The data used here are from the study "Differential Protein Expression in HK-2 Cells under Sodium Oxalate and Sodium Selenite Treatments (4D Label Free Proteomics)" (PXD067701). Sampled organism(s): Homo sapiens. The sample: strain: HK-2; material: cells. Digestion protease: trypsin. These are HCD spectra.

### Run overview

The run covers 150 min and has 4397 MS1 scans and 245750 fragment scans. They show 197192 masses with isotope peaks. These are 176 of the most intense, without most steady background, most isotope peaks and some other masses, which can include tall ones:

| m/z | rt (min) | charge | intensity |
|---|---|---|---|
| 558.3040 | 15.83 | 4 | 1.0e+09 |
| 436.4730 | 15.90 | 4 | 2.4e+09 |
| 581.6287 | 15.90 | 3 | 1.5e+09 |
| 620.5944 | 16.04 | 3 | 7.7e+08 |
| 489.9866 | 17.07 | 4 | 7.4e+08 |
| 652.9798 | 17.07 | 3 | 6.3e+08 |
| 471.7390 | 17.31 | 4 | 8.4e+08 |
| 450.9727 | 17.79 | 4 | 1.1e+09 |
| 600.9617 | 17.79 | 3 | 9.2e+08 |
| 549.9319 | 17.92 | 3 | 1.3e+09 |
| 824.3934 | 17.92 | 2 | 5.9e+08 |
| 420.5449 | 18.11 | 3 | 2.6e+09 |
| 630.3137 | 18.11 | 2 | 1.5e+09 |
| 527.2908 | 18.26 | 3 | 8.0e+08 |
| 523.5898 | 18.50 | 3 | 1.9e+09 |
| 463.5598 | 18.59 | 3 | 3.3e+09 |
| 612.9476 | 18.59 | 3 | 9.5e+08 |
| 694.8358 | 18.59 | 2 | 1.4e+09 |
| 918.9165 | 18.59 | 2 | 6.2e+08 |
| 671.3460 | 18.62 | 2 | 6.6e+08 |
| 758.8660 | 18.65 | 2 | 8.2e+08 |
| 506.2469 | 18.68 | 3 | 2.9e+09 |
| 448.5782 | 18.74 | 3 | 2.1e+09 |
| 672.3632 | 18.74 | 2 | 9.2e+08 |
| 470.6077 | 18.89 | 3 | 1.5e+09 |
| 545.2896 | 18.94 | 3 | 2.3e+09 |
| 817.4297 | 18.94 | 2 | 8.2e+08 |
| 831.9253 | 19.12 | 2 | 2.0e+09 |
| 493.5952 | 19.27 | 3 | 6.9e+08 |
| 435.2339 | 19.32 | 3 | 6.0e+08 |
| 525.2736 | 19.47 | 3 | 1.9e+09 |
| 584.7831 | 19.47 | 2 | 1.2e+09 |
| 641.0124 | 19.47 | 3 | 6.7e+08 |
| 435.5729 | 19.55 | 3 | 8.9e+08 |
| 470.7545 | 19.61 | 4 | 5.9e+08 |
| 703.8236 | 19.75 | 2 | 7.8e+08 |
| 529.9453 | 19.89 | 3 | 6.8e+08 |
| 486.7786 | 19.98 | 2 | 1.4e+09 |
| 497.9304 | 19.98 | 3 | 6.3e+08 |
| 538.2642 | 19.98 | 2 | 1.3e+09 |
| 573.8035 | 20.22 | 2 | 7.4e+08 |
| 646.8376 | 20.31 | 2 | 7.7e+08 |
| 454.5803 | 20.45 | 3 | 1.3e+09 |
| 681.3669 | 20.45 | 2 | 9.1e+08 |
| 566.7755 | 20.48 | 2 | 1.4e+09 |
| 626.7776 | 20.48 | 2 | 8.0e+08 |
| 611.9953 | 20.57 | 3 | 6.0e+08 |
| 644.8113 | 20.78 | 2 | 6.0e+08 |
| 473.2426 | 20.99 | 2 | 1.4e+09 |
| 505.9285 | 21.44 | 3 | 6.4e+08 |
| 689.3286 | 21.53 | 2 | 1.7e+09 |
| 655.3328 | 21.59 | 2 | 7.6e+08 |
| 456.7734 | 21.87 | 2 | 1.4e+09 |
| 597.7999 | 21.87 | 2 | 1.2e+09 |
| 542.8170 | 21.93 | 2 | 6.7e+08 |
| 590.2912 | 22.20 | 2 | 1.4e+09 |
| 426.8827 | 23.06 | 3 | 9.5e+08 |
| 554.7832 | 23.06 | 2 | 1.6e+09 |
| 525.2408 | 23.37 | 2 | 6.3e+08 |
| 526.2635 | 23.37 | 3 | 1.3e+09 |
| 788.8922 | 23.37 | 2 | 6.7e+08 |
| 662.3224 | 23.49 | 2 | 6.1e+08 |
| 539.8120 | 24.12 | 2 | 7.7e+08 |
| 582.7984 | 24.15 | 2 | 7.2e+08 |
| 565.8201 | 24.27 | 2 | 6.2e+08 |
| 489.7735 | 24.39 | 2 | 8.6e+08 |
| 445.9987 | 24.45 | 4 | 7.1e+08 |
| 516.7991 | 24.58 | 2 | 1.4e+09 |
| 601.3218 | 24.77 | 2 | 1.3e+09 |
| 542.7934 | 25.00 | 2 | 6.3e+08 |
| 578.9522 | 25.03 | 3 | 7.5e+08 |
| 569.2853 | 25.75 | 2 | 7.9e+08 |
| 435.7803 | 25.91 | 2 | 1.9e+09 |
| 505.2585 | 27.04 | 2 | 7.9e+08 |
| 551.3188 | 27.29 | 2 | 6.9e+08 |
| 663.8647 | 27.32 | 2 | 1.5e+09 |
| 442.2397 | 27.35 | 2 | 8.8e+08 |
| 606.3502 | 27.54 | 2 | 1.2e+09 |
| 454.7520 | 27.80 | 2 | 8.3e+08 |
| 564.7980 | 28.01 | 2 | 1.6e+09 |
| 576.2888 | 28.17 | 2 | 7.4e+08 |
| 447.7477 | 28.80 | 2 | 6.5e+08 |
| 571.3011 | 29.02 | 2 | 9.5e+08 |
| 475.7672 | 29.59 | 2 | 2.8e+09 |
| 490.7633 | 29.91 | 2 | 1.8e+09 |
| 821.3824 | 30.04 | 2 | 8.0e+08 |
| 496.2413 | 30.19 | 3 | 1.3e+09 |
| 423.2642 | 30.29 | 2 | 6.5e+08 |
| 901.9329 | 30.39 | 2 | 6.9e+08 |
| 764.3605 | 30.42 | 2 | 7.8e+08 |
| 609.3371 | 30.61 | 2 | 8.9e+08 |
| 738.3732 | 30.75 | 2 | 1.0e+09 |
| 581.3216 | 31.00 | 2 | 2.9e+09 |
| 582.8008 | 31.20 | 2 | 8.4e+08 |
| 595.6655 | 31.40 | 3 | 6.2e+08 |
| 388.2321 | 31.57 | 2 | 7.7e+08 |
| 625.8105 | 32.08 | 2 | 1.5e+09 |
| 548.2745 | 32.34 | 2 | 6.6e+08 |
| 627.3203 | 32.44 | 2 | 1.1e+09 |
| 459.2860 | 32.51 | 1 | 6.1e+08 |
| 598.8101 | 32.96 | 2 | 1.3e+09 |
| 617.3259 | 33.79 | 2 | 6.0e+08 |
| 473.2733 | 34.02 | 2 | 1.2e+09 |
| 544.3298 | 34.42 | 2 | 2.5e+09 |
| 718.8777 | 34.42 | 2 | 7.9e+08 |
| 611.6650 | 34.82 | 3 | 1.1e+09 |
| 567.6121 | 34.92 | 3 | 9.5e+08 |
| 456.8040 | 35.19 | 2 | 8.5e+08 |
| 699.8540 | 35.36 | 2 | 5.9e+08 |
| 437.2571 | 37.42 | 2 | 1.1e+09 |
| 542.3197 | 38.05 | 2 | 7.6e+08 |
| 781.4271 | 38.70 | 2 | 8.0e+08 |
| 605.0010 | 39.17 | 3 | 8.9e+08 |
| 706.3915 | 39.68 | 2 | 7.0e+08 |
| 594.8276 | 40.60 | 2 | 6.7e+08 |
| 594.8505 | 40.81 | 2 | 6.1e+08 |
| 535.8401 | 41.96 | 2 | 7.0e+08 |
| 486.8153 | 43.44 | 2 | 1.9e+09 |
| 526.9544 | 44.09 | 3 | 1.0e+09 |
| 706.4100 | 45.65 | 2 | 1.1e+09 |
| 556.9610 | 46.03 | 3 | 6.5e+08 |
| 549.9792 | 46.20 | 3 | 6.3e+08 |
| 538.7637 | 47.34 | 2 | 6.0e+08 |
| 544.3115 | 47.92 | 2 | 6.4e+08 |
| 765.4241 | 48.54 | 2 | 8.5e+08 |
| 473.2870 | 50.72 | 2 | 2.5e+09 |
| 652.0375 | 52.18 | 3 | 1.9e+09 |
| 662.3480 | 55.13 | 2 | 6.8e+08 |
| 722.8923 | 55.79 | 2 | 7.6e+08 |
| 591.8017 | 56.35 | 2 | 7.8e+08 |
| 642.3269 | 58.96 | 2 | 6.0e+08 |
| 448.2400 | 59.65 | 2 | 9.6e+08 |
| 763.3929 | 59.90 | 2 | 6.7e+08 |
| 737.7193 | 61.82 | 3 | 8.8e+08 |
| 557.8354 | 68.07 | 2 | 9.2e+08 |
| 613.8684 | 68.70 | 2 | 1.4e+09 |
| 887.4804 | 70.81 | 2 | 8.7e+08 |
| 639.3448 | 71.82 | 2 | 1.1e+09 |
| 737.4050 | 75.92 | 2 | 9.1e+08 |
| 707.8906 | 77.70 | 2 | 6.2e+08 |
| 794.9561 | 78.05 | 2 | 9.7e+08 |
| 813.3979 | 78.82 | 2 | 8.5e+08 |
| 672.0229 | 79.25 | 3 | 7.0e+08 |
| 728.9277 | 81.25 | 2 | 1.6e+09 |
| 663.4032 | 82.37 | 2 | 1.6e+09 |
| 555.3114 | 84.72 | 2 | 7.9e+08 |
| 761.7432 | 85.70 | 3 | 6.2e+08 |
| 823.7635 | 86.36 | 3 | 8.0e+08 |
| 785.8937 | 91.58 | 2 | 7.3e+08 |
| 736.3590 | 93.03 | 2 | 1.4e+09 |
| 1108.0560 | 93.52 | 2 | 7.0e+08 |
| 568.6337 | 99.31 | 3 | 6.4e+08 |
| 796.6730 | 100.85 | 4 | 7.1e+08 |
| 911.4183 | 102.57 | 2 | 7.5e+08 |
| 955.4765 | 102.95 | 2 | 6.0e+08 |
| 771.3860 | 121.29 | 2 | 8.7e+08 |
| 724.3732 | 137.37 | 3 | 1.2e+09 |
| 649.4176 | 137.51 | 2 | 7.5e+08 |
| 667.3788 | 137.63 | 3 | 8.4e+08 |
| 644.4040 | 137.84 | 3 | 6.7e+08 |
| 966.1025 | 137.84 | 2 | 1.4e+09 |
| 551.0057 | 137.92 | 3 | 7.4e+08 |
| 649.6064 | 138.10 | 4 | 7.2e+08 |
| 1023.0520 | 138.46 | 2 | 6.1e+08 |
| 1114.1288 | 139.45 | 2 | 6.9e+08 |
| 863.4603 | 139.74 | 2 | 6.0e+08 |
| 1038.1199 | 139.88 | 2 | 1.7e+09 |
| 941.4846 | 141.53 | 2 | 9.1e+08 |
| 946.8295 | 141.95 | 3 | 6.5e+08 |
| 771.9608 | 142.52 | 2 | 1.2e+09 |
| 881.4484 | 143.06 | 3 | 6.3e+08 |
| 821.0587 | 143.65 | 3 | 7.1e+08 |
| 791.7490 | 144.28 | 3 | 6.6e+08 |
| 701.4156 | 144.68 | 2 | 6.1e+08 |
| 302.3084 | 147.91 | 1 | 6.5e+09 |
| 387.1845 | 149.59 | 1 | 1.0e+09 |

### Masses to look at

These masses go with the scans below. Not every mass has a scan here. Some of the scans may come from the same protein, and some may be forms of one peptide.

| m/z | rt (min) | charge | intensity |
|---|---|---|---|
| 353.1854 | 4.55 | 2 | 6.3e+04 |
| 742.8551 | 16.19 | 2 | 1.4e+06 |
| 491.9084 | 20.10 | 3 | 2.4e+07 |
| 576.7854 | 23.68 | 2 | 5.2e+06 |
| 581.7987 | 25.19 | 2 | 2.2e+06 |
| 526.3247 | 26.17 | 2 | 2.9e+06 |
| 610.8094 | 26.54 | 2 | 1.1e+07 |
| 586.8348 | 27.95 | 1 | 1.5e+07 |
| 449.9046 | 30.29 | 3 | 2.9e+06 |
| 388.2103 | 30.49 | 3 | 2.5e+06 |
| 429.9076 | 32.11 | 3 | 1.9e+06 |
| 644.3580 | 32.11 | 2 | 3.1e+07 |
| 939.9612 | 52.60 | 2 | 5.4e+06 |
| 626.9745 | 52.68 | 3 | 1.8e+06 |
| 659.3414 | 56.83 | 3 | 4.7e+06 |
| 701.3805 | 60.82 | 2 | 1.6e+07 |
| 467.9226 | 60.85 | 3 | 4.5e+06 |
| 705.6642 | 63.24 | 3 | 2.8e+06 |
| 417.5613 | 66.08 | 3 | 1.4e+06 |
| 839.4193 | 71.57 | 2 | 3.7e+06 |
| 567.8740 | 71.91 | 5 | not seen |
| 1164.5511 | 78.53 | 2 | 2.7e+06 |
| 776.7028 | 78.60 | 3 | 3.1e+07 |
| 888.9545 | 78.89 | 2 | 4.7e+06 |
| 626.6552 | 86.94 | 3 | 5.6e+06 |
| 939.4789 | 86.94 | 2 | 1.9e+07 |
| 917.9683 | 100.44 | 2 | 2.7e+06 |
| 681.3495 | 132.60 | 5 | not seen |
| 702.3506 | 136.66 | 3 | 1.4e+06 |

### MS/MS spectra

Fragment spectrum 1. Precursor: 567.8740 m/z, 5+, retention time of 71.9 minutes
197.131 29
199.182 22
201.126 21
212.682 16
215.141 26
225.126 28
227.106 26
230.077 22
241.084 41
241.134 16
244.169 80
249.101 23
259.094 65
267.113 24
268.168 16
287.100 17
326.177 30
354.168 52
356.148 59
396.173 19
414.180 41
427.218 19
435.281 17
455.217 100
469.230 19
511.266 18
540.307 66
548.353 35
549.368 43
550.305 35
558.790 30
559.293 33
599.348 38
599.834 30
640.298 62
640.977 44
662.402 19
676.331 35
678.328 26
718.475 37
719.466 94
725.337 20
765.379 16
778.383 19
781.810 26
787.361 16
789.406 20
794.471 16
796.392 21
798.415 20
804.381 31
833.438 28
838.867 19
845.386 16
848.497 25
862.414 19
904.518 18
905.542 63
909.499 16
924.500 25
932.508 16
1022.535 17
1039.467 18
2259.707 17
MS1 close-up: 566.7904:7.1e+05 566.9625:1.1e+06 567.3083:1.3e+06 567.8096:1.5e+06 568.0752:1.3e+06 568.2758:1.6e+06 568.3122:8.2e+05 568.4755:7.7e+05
Assignments: 244.169 = y(2) | 833.438 = y(7) | 932.508 = y(8) | 765.379 = y(12)²⁺ | 845.386 = y(13)²⁺ | 640.298 = y(15)³⁺ | 267.113 = b(2) | 414.180 = b(3) | 804.381 = b(6) | 249.101 = b(2)-H2O | 396.173 = b(3)-H2O | 787.361 = b(6)-NH3
Interpretation: EHFINYLTQC(cam)HC(cam)YHVAEFELPK, probable, 90%

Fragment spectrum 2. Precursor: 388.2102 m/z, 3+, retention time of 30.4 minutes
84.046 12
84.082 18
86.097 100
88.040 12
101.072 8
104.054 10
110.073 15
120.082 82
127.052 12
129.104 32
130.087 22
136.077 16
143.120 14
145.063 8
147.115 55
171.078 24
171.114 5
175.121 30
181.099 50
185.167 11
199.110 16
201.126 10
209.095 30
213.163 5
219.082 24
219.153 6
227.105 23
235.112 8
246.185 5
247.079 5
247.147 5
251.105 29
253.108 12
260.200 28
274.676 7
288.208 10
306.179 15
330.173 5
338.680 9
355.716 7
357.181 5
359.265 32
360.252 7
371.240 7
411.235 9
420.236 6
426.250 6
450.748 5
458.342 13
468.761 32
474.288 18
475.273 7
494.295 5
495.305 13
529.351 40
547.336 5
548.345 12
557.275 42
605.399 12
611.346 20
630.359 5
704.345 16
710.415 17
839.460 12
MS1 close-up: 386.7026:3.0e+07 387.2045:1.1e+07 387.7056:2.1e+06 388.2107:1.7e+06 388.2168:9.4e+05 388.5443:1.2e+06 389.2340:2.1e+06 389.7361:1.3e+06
Assignments: 175.121 = y(1) | 288.208 = y(2) | 474.288 = y(3) | 611.346 = y(4) | 306.179 = y(4)²⁺ | 710.415 = y(5) | 355.716 = y(5)²⁺ | 839.460 = y(6) | 420.236 = y(6)²⁺ | 468.761 = y(7)²⁺ | 227.105 = b(2) | 411.235 = y(6)-H2O²⁺ | 209.095 = b(2)-H2O | 199.110 = a(2) | 84.046 = immonium E-H2O | 86.097 = immonium L/I | 110.073 = immonium H
Interpretation: EPPEVHWLR, secure, 99%

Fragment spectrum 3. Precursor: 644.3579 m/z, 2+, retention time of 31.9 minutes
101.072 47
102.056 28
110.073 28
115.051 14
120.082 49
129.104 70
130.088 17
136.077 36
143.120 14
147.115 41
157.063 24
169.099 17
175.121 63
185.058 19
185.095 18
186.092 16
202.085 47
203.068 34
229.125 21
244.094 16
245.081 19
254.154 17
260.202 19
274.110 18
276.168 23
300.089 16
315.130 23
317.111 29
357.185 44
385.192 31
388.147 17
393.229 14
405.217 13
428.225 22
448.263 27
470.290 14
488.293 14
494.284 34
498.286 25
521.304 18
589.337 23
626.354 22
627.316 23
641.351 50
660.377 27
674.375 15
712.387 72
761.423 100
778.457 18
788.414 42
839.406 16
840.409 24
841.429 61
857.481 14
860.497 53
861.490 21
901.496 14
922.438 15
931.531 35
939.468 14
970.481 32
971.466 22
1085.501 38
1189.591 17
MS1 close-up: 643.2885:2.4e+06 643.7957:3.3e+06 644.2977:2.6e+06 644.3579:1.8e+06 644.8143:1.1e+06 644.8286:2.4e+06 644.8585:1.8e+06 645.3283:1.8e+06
Assignments: 175.121 = y(1) | 276.168 = y(2) | 405.217 = y(3) | 589.337 = y(5) | 660.377 = y(6) | 761.423 = y(7) | 860.497 = y(8) | 931.531 = y(9) | 229.125 = b(2) | 357.185 = b(3) | 428.225 = b(4) | 101.072 = immonium Q | 102.056 = immonium E
Interpretation: IDQAVTAALETR, secure, 99%

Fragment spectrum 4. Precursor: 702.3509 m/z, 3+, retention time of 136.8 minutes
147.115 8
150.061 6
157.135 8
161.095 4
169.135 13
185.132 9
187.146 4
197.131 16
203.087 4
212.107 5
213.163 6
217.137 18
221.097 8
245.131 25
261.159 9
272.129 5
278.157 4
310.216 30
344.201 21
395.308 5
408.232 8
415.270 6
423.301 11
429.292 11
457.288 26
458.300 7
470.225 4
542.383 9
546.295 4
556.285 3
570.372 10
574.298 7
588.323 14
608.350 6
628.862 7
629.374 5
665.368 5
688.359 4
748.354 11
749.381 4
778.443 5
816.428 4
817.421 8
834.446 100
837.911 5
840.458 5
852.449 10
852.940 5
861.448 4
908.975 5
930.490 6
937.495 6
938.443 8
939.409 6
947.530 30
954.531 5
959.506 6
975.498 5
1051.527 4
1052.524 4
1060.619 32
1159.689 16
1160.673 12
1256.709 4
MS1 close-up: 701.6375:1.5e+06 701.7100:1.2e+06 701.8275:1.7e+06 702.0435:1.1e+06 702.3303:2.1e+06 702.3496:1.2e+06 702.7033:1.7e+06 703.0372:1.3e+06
Assignments: 147.115 = y(1) | 278.157 = y(2) | 588.323 = y(5) | 748.354 = y(6) | 861.448 = y(7) | 975.498 = y(8) | 185.132 = b(2) | 930.490 = b(9) | 157.135 = a(2)
Interpretation: ALLESMVDAAENLC(cam)PNVMK, probable, 90%

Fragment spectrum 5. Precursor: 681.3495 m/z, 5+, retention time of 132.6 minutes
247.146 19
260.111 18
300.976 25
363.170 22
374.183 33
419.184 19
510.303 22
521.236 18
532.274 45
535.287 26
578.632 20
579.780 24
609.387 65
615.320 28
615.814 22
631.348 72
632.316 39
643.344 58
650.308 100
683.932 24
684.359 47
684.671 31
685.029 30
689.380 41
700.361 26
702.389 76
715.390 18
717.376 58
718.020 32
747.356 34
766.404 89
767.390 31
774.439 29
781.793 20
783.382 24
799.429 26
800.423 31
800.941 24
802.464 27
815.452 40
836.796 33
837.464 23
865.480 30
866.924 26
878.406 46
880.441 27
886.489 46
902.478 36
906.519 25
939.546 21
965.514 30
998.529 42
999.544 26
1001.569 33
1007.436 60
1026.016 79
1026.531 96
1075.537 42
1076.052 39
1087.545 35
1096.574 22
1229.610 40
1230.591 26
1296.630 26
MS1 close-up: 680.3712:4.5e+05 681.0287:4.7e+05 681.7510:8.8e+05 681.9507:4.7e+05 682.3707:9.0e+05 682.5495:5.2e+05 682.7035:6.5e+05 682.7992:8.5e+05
Assignments: 700.361 = y(5) | 998.529 = y(8) | 1026.016 = y(17)²⁺ | 684.359 = y(17)³⁺ | 717.376 = y(18)³⁺ | 766.404 = y(19)³⁺ | 799.429 = y(20)³⁺ | 650.308 = b(5) | 747.356 = b(6) | 374.183 = b(6)²⁺ | 878.406 = b(7) | 1007.436 = b(8) | 837.464 = y(14)-H2O²⁺ | 902.478 = y(15)-NH3²⁺
Interpretation: KFMQDPMEVFVDDETKLTLHGLQQYYVK, probable, 90%
Likely co-fragmented peptide: LPFTALGSGQDAALAVLEDR [z=3] - 532.274 = y(4) | 631.348 = y(5) | 702.389 = y(6) | 1087.545 = b(11)

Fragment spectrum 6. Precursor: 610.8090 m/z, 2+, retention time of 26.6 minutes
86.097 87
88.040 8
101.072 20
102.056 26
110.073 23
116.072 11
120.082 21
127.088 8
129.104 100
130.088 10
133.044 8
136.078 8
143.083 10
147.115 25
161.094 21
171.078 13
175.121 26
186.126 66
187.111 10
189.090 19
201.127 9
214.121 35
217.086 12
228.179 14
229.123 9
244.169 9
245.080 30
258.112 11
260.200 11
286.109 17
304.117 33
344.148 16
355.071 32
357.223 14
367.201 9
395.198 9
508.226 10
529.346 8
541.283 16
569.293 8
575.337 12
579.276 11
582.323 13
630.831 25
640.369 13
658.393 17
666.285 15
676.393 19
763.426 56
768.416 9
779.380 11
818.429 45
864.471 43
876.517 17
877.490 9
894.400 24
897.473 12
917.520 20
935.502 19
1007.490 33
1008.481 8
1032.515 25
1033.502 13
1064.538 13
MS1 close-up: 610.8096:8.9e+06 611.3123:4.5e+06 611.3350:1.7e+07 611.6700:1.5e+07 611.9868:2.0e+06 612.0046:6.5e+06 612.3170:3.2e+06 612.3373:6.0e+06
Assignments: 175.121 = y(1) | 529.346 = y(4) | 658.393 = y(5) | 818.429 = y(6) | 1032.515 = y(8) | 189.090 = b(2) | 304.117 = b(3) | 171.078 = b(2)-H2O | 286.109 = b(3)-H2O | 161.094 = a(2) | 86.097 = immonium L/I | 88.040 = immonium D | 101.072 = immonium Q | 102.056 = immonium E | 133.044 = immonium C(cam)
Interpretation: STDVC(cam)EQILR, secure, 99%

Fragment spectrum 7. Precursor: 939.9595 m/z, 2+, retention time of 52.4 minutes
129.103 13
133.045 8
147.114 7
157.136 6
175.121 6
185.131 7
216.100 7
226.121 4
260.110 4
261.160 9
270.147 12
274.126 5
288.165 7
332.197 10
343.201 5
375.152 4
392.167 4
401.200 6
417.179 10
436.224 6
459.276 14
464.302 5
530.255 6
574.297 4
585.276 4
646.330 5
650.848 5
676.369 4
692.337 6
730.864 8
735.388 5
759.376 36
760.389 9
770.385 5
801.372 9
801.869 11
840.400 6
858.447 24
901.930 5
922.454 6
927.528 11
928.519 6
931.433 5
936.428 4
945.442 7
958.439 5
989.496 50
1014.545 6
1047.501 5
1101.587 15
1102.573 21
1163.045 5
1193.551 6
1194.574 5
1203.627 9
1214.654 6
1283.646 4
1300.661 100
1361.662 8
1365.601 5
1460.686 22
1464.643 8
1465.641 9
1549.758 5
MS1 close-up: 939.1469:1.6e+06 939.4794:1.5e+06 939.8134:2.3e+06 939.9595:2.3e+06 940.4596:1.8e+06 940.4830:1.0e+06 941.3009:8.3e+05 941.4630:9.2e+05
Assignments: 175.121 = y(1) | 459.276 = y(4) | 574.297 = y(5) | 759.376 = y(7) | 858.447 = y(8) | 989.496 = y(9) | 1102.573 = y(10) | 1203.627 = y(11) | 1300.661 = y(12) | 650.848 = y(12)²⁺ | 1460.686 = y(13) | 730.864 = y(13)²⁺ | 1283.646 = y(12)-NH3 | 270.147 = b(3)-H2O | 931.433 = parent-NH3²⁺ | 133.045 = immonium C(cam)
Interpretation: LSSMC(cam)PTIMVGQDGQVR, secure, 99%

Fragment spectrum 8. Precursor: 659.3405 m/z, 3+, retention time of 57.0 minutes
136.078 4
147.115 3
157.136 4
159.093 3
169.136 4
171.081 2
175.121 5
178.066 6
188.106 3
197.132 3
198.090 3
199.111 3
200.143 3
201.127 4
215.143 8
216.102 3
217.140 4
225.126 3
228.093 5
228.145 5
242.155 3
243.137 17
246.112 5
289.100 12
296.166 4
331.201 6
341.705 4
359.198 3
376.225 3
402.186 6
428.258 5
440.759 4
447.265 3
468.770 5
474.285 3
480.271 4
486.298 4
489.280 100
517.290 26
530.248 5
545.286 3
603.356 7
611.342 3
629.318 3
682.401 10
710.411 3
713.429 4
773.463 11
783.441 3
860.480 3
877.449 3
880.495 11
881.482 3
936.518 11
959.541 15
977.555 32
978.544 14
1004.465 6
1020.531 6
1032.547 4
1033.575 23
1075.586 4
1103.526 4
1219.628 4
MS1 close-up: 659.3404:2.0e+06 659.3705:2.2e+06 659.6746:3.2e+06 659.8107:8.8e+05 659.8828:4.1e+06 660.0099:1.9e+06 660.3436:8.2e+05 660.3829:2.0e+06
Compared with scan 2, this peptide measures about 813.39 Da heavier. Shared peaks include that scan's y(1), y(3), y(4), y(5) and y(7)²⁺.
Assignments: 175.121 = y(1) | 474.285 = y(3) | 611.342 = y(4) | 710.411 = y(5) | 936.518 = y(7) | 468.770 = y(7)²⁺ | 1033.575 = y(8) | 517.290 = y(8)²⁺ | 1219.628 = y(10) | 289.100 = b(2) | 402.186 = b(3) | 530.248 = b(4) | 629.318 = b(5) | 159.093 = immonium W
Interpretation: C(cam)QLQVQGEPPEVHWLR, secure, 99%

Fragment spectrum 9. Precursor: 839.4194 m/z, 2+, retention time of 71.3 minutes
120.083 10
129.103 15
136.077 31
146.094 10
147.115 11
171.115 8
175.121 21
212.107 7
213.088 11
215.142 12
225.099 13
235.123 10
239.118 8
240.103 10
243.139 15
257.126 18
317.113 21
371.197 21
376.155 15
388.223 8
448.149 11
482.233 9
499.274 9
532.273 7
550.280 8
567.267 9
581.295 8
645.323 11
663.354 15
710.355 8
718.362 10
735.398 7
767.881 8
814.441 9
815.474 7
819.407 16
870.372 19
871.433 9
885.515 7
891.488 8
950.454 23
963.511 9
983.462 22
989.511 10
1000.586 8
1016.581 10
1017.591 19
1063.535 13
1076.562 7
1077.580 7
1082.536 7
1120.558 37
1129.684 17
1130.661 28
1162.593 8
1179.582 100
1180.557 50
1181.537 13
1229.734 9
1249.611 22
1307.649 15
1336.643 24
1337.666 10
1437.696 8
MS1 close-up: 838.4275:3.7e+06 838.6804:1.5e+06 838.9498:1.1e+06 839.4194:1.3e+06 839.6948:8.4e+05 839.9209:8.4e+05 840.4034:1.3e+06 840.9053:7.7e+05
Assignments: 175.121 = y(1) | 581.295 = y(4) | 870.372 = y(6) | 983.462 = y(7) | 1082.536 = y(8) | 1179.582 = y(9) | 1307.649 = y(10) | 718.362 = y(11)²⁺ | 243.139 = b(2) | 371.197 = b(3) | 645.323 = y(10)-H2O²⁺ | 482.233 = b(4)-NH3 | 215.142 = a(2) | 120.083 = immonium F
Interpretation: IEQQPVLC(cam)EVFC(cam)R, secure, 99%

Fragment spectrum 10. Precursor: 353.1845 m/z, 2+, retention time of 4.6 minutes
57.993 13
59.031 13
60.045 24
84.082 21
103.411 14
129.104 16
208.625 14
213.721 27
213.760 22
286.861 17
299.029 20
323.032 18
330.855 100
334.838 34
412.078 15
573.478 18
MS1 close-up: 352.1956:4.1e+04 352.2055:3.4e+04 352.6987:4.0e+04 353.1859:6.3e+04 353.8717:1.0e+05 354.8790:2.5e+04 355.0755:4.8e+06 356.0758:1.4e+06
Assignments: 60.045 = immonium S | 84.082 = immonium K-NH3
Interpretation: KSNDGGK, uncertain, 50%

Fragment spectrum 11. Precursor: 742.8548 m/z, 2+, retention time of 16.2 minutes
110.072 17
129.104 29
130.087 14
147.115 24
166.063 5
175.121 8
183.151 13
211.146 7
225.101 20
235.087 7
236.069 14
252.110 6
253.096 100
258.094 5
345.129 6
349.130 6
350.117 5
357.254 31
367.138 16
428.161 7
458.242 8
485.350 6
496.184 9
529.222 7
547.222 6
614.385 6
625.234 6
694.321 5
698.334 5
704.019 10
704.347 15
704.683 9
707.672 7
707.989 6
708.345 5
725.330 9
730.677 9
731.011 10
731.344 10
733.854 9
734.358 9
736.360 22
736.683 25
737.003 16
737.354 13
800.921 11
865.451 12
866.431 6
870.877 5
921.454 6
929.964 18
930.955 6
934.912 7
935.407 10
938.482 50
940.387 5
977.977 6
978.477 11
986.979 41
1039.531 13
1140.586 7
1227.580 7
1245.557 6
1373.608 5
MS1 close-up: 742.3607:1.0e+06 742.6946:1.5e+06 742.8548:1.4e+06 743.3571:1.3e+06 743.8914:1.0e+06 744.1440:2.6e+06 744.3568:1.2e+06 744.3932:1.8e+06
Assignments: 175.121 = y(1) | 458.242 = y(4) | 938.482 = y(9) | 1039.531 = y(10) | 1140.586 = y(11) | 258.094 = b(2) | 345.129 = b(3) | 547.222 = b(5) | 737.354 = y(7)-NH3 | 921.454 = y(9)-NH3 | 428.161 = b(4)-H2O | 529.222 = b(5)-H2O | 733.854 = parent-H2O²⁺ | 734.358 = parent-H2O²⁺ isotope
Interpretation: C(cam)PSTTPSPAQPADR, probable, 90%

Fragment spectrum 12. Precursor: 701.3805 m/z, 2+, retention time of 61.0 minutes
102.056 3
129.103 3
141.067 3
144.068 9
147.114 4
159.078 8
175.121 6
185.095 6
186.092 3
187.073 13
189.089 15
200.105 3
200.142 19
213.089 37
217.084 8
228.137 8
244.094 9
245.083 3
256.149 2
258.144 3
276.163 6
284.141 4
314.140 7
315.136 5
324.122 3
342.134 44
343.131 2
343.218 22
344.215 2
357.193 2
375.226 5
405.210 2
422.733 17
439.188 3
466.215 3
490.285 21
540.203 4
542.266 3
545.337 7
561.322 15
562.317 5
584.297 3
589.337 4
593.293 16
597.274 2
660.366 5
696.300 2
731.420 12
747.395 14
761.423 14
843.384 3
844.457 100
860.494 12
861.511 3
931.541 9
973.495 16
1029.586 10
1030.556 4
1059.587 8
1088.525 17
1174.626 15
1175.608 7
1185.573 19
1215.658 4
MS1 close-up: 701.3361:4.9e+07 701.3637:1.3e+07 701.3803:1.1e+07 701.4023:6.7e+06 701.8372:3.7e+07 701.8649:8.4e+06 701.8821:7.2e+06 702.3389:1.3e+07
Compared with scan 3, the neutral mass is about 114.05 Da heavier. The peaks in common include scan 3's y(1), y(2), y(3), y(5), y(6), y(7), y(8) and y(9). Shifted by that mass: scan 3's b(4) to 542.266 (b(5) here).
Assignments: 175.121 = y(1) | 276.163 = y(2) | 405.210 = y(3) | 589.337 = y(5) | 660.366 = y(6) | 761.423 = y(7) | 860.494 = y(8) | 931.541 = y(9) | 1059.587 = y(10) | 1174.626 = y(11) | 228.137 = b(2) | 542.266 = b(5) | 200.142 = a(2) | 102.056 = immonium E
Interpretation: NIDQAVTAALETR, secure, 99%
Likely co-fragmented peptide: GEGEGQIWGLVEK [z=2] - 147.114 = y(1) | 187.073 = b(2) | 244.094 = b(3) | 375.226 = y(3) | 545.337 = y(5) | 731.420 = y(6) | 1029.586 = y(9) | 1215.658 = y(11)

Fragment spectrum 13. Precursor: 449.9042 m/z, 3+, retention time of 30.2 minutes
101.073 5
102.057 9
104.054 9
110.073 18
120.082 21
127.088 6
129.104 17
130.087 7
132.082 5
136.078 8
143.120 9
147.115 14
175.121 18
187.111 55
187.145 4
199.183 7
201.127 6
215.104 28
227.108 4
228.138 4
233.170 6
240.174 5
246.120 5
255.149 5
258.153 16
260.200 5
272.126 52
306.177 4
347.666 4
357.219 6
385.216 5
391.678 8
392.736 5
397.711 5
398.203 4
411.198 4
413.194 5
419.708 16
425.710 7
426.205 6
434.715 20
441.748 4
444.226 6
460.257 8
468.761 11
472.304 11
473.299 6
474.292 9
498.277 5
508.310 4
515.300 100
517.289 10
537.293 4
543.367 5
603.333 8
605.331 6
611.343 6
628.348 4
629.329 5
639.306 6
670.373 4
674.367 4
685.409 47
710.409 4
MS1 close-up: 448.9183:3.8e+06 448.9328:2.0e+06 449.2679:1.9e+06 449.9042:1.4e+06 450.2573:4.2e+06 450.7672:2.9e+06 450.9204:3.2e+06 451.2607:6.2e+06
Relative to scan 2, this peptide measures about 185.08 Da heavier. Recurring here: that scan's y(1), y(3), y(4), y(4)²⁺, y(5) and y(7)²⁺.
Assignments: 175.121 = y(1) | 474.292 = y(3) | 611.343 = y(4) | 306.177 = y(4)²⁺ | 710.409 = y(5) | 468.761 = y(7)²⁺ | 517.289 = y(8)²⁺ | 101.073 = a(1) | 444.226 = parent-NH3³⁺ | 102.057 = immonium E | 110.073 = immonium H
Interpretation: QGEPPEVHWLR, favoured, 65%

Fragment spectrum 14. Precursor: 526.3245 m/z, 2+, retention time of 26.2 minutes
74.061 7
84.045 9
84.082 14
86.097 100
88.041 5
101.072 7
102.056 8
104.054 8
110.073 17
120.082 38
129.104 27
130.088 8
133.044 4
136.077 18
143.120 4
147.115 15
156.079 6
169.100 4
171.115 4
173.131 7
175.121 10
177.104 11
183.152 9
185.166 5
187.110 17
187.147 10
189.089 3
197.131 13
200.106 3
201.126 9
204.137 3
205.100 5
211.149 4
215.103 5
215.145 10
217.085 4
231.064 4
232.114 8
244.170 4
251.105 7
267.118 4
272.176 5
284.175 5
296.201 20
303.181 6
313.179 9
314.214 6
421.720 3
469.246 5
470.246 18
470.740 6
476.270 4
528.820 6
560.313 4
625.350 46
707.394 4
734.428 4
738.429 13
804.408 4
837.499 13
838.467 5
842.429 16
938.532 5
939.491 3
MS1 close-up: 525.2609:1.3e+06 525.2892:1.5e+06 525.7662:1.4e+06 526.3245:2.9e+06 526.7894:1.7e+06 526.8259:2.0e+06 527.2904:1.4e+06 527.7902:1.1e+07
Assignments: 175.121 = y(1) | 272.176 = y(2) | 625.350 = y(5) | 313.179 = y(5)²⁺ | 738.429 = y(6) | 837.499 = y(7) | 215.145 = b(2) | 314.214 = b(3) | 197.131 = b(2)-H2O | 296.201 = b(3)-H2O | 187.147 = a(2) | 74.061 = immonium T | 84.045 = immonium Q-NH3 | 86.097 = immonium L/I | 101.072 = immonium Q
Interpretation: ITVLPQQPR, secure, 99%

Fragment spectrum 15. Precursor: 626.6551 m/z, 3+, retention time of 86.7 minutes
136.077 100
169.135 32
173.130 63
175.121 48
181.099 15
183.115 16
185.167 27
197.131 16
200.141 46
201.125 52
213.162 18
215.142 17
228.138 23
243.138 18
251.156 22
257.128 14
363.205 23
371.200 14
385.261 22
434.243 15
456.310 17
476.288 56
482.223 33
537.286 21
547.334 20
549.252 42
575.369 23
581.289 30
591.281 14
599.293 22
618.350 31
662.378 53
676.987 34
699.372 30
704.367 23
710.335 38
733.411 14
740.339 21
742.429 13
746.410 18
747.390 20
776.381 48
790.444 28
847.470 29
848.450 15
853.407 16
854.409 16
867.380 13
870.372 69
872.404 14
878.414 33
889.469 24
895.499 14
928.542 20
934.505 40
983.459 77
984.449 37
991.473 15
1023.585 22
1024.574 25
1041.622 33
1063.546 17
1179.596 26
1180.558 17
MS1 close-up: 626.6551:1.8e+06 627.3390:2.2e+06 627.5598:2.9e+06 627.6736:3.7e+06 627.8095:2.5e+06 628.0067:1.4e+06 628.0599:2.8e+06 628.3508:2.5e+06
Relative to scan 9, the neutral mass is about 200.12 Da heavier. Shared peaks include that scan's y(1), y(4), y(6) and y(7).
Assignments: 175.121 = y(1) | 482.223 = y(3) | 581.289 = y(4) | 710.335 = y(5) | 870.372 = y(6) | 983.459 = y(7) | 201.125 = b(2) | 699.372 = b(6) | 895.499 = b(8) | 183.115 = b(2)-H2O | 173.130 = a(2) | 599.293 = internal-PVLC(cam)E
Interpretation: TVIEQQPVLC(cam)EVFC(cam)R, secure, 99%
Likely co-fragmented peptide: IGLADYALESGGASVISTR [z=3] - 363.205 = y(3) | 476.288 = y(4) | 704.367 = b(7) | 790.444 = y(8) | 847.470 = y(9) | 934.505 = y(10) | 1063.546 = y(11)

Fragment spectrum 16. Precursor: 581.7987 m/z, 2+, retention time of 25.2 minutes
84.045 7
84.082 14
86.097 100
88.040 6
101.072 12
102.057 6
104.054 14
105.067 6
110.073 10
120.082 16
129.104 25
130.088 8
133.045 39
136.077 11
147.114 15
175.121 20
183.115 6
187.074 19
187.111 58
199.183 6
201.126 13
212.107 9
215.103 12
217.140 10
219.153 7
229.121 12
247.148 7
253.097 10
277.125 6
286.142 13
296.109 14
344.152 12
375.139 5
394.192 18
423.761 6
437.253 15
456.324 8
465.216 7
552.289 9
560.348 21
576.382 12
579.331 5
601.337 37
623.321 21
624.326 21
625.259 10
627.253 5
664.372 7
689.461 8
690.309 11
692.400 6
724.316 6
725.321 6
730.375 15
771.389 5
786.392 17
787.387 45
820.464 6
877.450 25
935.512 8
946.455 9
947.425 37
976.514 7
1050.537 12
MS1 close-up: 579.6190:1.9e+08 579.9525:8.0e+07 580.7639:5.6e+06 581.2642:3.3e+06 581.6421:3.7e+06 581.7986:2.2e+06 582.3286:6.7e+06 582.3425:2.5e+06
Assignments: 175.121 = y(1) | 601.337 = y(5) | 730.375 = y(6) | 877.450 = y(7) | 976.514 = y(8) | 187.074 = b(2) | 286.142 = b(3) | 84.045 = immonium E-H2O | 102.057 = immonium E | 120.082 = immonium F
Interpretation: GEVFEPTVER, secure, 99%

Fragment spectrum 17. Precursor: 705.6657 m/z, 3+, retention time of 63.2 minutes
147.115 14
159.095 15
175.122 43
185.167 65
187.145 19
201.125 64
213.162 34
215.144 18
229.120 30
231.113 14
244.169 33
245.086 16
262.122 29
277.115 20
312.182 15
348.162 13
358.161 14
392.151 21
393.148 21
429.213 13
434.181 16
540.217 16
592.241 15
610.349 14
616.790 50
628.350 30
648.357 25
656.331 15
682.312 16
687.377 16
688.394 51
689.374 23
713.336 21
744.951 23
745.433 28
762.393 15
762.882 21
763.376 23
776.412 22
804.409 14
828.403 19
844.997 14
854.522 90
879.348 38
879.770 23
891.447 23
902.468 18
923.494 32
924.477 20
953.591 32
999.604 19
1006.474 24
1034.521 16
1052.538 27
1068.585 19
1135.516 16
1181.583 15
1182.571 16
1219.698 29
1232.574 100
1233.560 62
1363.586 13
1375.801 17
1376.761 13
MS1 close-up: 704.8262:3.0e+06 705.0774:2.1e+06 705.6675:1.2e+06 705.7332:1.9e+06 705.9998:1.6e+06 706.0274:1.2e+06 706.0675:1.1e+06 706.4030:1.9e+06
Assignments: 175.122 = y(1) | 312.182 = y(2) | 689.374 = y(5) | 804.409 = y(6) | 891.447 = y(7) | 1006.474 = y(8) | 1135.516 = y(9) | 1232.574 = y(10) | 616.790 = y(10)²⁺ | 682.312 = y(11)²⁺ | 213.162 = b(2) | 185.167 = a(2) | 393.148 = internal-NYD | 540.217 = internal-FNYD
Interpretation: IVFNYDMPEDSDTYLHR, secure, 99%

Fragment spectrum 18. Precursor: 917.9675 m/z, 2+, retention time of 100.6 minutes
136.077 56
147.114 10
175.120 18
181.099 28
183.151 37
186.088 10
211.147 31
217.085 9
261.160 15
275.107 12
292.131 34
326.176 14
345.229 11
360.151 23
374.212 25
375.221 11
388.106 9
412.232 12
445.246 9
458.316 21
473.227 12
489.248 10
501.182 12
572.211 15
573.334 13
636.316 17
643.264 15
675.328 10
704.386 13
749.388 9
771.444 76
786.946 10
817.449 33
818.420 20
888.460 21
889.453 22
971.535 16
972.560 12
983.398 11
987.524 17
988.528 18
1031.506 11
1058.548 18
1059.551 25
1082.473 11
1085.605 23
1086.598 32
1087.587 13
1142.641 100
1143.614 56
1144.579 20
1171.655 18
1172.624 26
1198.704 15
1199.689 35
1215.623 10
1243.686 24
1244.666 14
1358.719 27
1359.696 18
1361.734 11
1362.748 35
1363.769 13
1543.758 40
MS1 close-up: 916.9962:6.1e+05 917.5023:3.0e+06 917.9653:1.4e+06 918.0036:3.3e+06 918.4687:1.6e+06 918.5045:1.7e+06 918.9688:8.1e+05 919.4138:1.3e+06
Assignments: 175.120 = y(1) | 345.229 = y(3) | 458.316 = y(4) | 573.334 = y(5) | 704.386 = y(6) | 1142.641 = y(10) | 1243.686 = y(11) | 1358.719 = y(12) | 292.131 = b(2) | 275.107 = b(2)-NH3 | 326.176 = internal-PEV | 136.077 = immonium Y
Interpretation: YQGQDTPEVLMDIGLR, secure, 99%

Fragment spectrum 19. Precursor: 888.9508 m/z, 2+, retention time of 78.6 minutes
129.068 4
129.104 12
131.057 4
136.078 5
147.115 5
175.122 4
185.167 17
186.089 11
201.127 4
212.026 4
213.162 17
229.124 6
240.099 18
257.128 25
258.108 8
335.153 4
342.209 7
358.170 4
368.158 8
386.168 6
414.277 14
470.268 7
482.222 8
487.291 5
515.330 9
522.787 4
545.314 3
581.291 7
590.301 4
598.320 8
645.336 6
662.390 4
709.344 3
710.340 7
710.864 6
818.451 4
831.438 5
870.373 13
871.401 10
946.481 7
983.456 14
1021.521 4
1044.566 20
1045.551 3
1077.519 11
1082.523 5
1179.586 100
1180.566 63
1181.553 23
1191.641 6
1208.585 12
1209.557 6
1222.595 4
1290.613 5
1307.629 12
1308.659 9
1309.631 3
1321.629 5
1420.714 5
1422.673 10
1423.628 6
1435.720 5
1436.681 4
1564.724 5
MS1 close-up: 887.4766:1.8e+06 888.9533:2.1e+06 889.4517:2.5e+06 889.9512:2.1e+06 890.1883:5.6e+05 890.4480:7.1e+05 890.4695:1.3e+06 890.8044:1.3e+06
Against scan 9, the neutral mass is about 99.06 Da heavier. The peaks in common include that scan's y(1), y(4), y(6), y(7), y(8), y(9) and y(10). Shifted by that mass: that scan's b(2) to 342.209 (b(3) here), b(3) to 470.268 (b(4) here).
Assignments: 175.122 = y(1) | 335.153 = y(2) | 482.222 = y(3) | 581.291 = y(4) | 710.340 = y(5) | 870.373 = y(6) | 983.456 = y(7) | 1082.523 = y(8) | 1179.586 = y(9) | 590.301 = y(9)²⁺ | 1307.629 = y(10) | 1435.720 = y(11) | 1564.724 = y(12) | 213.162 = b(2) | 342.209 = b(3) | 470.268 = b(4) | 598.320 = b(5) | 1290.613 = y(10)-NH3 | 709.344 = y(11)-H2O²⁺ | 185.167 = a(2) | 368.158 = internal-EQQ-H2O | 386.168 = internal-EQQ
Interpretation: VIEQQPVLC(cam)EVFC(cam)R, secure, 99%

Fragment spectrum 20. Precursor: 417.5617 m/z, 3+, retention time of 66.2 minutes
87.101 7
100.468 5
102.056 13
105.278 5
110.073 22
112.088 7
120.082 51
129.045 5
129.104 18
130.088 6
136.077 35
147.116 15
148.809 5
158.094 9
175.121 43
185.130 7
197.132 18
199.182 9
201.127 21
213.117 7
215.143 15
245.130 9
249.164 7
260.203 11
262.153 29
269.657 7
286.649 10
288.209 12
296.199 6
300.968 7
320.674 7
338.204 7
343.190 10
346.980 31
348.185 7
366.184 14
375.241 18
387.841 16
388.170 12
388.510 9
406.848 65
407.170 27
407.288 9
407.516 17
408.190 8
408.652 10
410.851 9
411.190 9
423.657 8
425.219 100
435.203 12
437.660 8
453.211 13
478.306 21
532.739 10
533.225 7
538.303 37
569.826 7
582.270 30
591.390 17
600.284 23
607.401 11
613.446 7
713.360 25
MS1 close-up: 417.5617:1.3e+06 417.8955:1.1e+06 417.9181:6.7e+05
Assignments: 175.121 = y(1) | 262.153 = y(2) | 425.219 = y(3) | 213.117 = y(3)²⁺ | 538.303 = y(4) | 269.657 = y(4)²⁺ | 366.184 = b(3) | 453.211 = b(4) | 600.284 = b(5) | 713.360 = b(6) | 158.094 = y(1)-NH3 | 245.130 = y(2)-NH3 | 408.190 = y(3)-NH3 | 435.203 = b(4)-H2O | 582.270 = b(5)-H2O | 348.185 = b(6)-H2O²⁺ | 201.127 = a(2) | 110.073 = immonium H | 112.088 = immonium R-NH3 | 120.082 = immonium F | 136.077 = immonium Y
Interpretation: DLHSFLLYSR, secure, 99%

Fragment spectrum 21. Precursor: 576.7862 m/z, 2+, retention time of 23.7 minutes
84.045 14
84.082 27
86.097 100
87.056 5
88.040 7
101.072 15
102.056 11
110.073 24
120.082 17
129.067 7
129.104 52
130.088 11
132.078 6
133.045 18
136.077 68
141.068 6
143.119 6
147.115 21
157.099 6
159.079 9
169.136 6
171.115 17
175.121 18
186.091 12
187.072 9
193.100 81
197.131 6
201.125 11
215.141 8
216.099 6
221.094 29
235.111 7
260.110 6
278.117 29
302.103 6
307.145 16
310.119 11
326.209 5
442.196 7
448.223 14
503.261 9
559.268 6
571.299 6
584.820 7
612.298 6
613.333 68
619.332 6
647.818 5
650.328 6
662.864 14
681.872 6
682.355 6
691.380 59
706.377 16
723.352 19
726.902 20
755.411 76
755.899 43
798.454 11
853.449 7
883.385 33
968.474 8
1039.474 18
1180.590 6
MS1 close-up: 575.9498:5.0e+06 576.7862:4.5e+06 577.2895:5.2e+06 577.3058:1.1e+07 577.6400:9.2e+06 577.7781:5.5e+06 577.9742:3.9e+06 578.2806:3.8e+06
Assignments: 175.121 = y(1) | 448.223 = y(4) | 723.352 = y(6) | 883.385 = y(7) | 442.196 = y(7)²⁺ | 1039.474 = y(9) | 171.115 = b(2) | 143.119 = a(2) | 84.045 = immonium E-H2O | 86.097 = immonium L/I | 101.072 = immonium Q | 102.056 = immonium E | 120.082 = immonium F | 133.045 = immonium C(cam)
Interpretation: IGVC(cam)FQGSER, probable, 90%

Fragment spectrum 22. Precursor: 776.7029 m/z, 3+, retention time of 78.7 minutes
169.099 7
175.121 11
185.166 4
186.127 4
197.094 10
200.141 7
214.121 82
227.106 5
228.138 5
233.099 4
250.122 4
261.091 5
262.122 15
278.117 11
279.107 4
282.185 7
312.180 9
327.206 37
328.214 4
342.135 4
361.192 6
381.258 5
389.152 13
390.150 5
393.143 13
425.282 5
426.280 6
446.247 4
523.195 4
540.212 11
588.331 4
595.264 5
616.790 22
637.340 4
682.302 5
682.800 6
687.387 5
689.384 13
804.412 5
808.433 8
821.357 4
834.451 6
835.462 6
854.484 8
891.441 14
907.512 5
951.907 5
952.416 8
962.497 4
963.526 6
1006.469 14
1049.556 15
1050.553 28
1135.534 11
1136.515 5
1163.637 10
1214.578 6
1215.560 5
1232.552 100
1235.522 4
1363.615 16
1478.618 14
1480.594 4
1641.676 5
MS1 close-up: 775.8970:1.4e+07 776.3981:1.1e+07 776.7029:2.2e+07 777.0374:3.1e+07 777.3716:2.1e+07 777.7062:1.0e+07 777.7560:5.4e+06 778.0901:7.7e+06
Against scan 17, this peptide measures about 213.11 Da heavier. Shared peaks include that scan's y(5), y(6), y(7), y(8), y(9), y(10), y(10)²⁺ and y(11)²⁺. Moved by the same mass: scan 17's b(2) to 426.280 (b(4) here).
Assignments: 175.121 = y(1) | 312.180 = y(2) | 588.331 = y(4) | 689.384 = y(5) | 804.412 = y(6) | 891.441 = y(7) | 1006.469 = y(8) | 1135.534 = y(9) | 1232.552 = y(10) | 616.790 = y(10)²⁺ | 1363.615 = y(11) | 682.302 = y(11)²⁺ | 1478.618 = y(12) | 1641.676 = y(13) | 821.357 = y(13)²⁺ | 951.907 = y(15)²⁺ | 214.121 = b(2) | 327.206 = b(3) | 426.280 = b(4) | 687.387 = b(6) | 1214.578 = y(10)-H2O | 1215.560 = y(10)-NH3 | 197.094 = b(2)-NH3 | 186.127 = a(2) | 200.141 = internal-NI-CO | 227.106 = internal-PE | 228.138 = internal-NI | 250.122 = internal-NY-CO | 262.122 = internal-FN | 278.117 = internal-NY | 342.135 = internal-PED | 361.192 = internal-VFN | 393.143 = internal-NYD | 540.212 = internal-FNYD | 682.800 = y(11)²⁺ isotope | 952.416 = y(15)²⁺ isotope
Interpretation: VNIVFNYDMPEDSDTYLHR, secure, 99%

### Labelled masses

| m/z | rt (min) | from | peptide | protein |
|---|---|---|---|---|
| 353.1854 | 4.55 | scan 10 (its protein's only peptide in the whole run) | KSNDGGK (uncertain) | ZNF483, if the peptide is right (rests on one peptide) |
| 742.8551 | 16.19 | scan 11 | C(cam)PSTTPSPAQPADR | AXL |
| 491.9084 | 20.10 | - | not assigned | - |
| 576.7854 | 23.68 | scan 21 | IGVC(cam)FQGSER | AXL |
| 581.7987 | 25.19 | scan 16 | GEVFEPTVER | AXL |
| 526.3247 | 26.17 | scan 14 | ITVLPQQPR | AXL |
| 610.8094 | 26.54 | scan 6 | STDVC(cam)EQILR | CARMIL1 |
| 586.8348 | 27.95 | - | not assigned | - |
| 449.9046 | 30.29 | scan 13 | QGEPPEVHWLR (uncertain) | AXL, if the peptide is right |
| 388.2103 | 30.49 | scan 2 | EPPEVHWLR | AXL |
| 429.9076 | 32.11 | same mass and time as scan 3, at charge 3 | IDQAVTAALETR | GGT1 (or a close relative) |
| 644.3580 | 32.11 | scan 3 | IDQAVTAALETR | GGT1 (or a close relative) |
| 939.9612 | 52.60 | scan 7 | LSSMC(cam)PTIMVGQDGQVR | GGT1 (or a close relative) |
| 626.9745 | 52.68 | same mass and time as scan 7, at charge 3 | LSSMC(cam)PTIMVGQDGQVR | GGT1 (or a close relative) |
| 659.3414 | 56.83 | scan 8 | C(cam)QLQVQGEPPEVHWLR | AXL |
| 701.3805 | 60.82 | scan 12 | NIDQAVTAALETR | GGT1 (or a close relative) |
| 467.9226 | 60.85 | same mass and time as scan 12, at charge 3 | NIDQAVTAALETR | GGT1 (or a close relative) |
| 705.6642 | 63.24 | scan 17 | IVFNYDMPEDSDTYLHR | DDX39A |
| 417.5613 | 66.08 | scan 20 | DLHSFLLYSR | AXL |
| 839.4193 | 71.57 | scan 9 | IEQQPVLC(cam)EVFC(cam)R | GGT1 (or a close relative) |
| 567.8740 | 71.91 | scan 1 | EHFINYLTQC(cam)HC(cam)YHVAEFELPK | IGBP1 |
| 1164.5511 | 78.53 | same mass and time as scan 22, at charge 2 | VNIVFNYDMPEDSDTYLHR | DDX39A |
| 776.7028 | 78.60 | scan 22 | VNIVFNYDMPEDSDTYLHR | DDX39A |
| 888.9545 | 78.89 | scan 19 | VIEQQPVLC(cam)EVFC(cam)R | GGT1 (or a close relative) |
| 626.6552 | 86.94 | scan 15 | TVIEQQPVLC(cam)EVFC(cam)R | GGT1 (or a close relative) |
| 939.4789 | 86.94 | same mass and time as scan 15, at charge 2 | TVIEQQPVLC(cam)EVFC(cam)R | GGT1 (or a close relative) |
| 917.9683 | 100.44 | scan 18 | YQGQDTPEVLMDIGLR | AXL |
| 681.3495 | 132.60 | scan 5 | KFMQDPMEVFVDDETKLTLHGLQQYYVK | DDX39A |
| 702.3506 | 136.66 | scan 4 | ALLESMVDAAENLC(cam)PNVMK | CARMIL1 |

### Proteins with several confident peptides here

- Scans 2, 8, 11, 14, 16, 18, 20 and 21: 8 peptides of Tyrosine-protein kinase receptor UFO (AXL, P30530). These scans cover residues 56-71, 221-229, 371-386, 482-491, 601-610, 627-636 and 869-882 of its 894 residues. Scan 13 may belong here too.
- Scans 3, 7, 9, 12, 15 and 19: 6 peptides of Glutathione hydrolase 1 proenzyme (GGT1, P19440). These scans cover residues 183-197, 450-466 and 518-530 of its 569 residues. Each could also come from a close relative.
- Scans 4 and 6: 2 peptides of F-actin-uncapping protein LRRC16A (CARMIL1, Q5VZK9). These scans cover residues 231-240 and 777-795 of its 1371 residues.
- Scans 5, 17 and 22: 3 peptides of ATP-dependent RNA helicase DDX39A (DDX39A, O00148). These scans cover residues 240-267 and 355-373 of its 427 residues.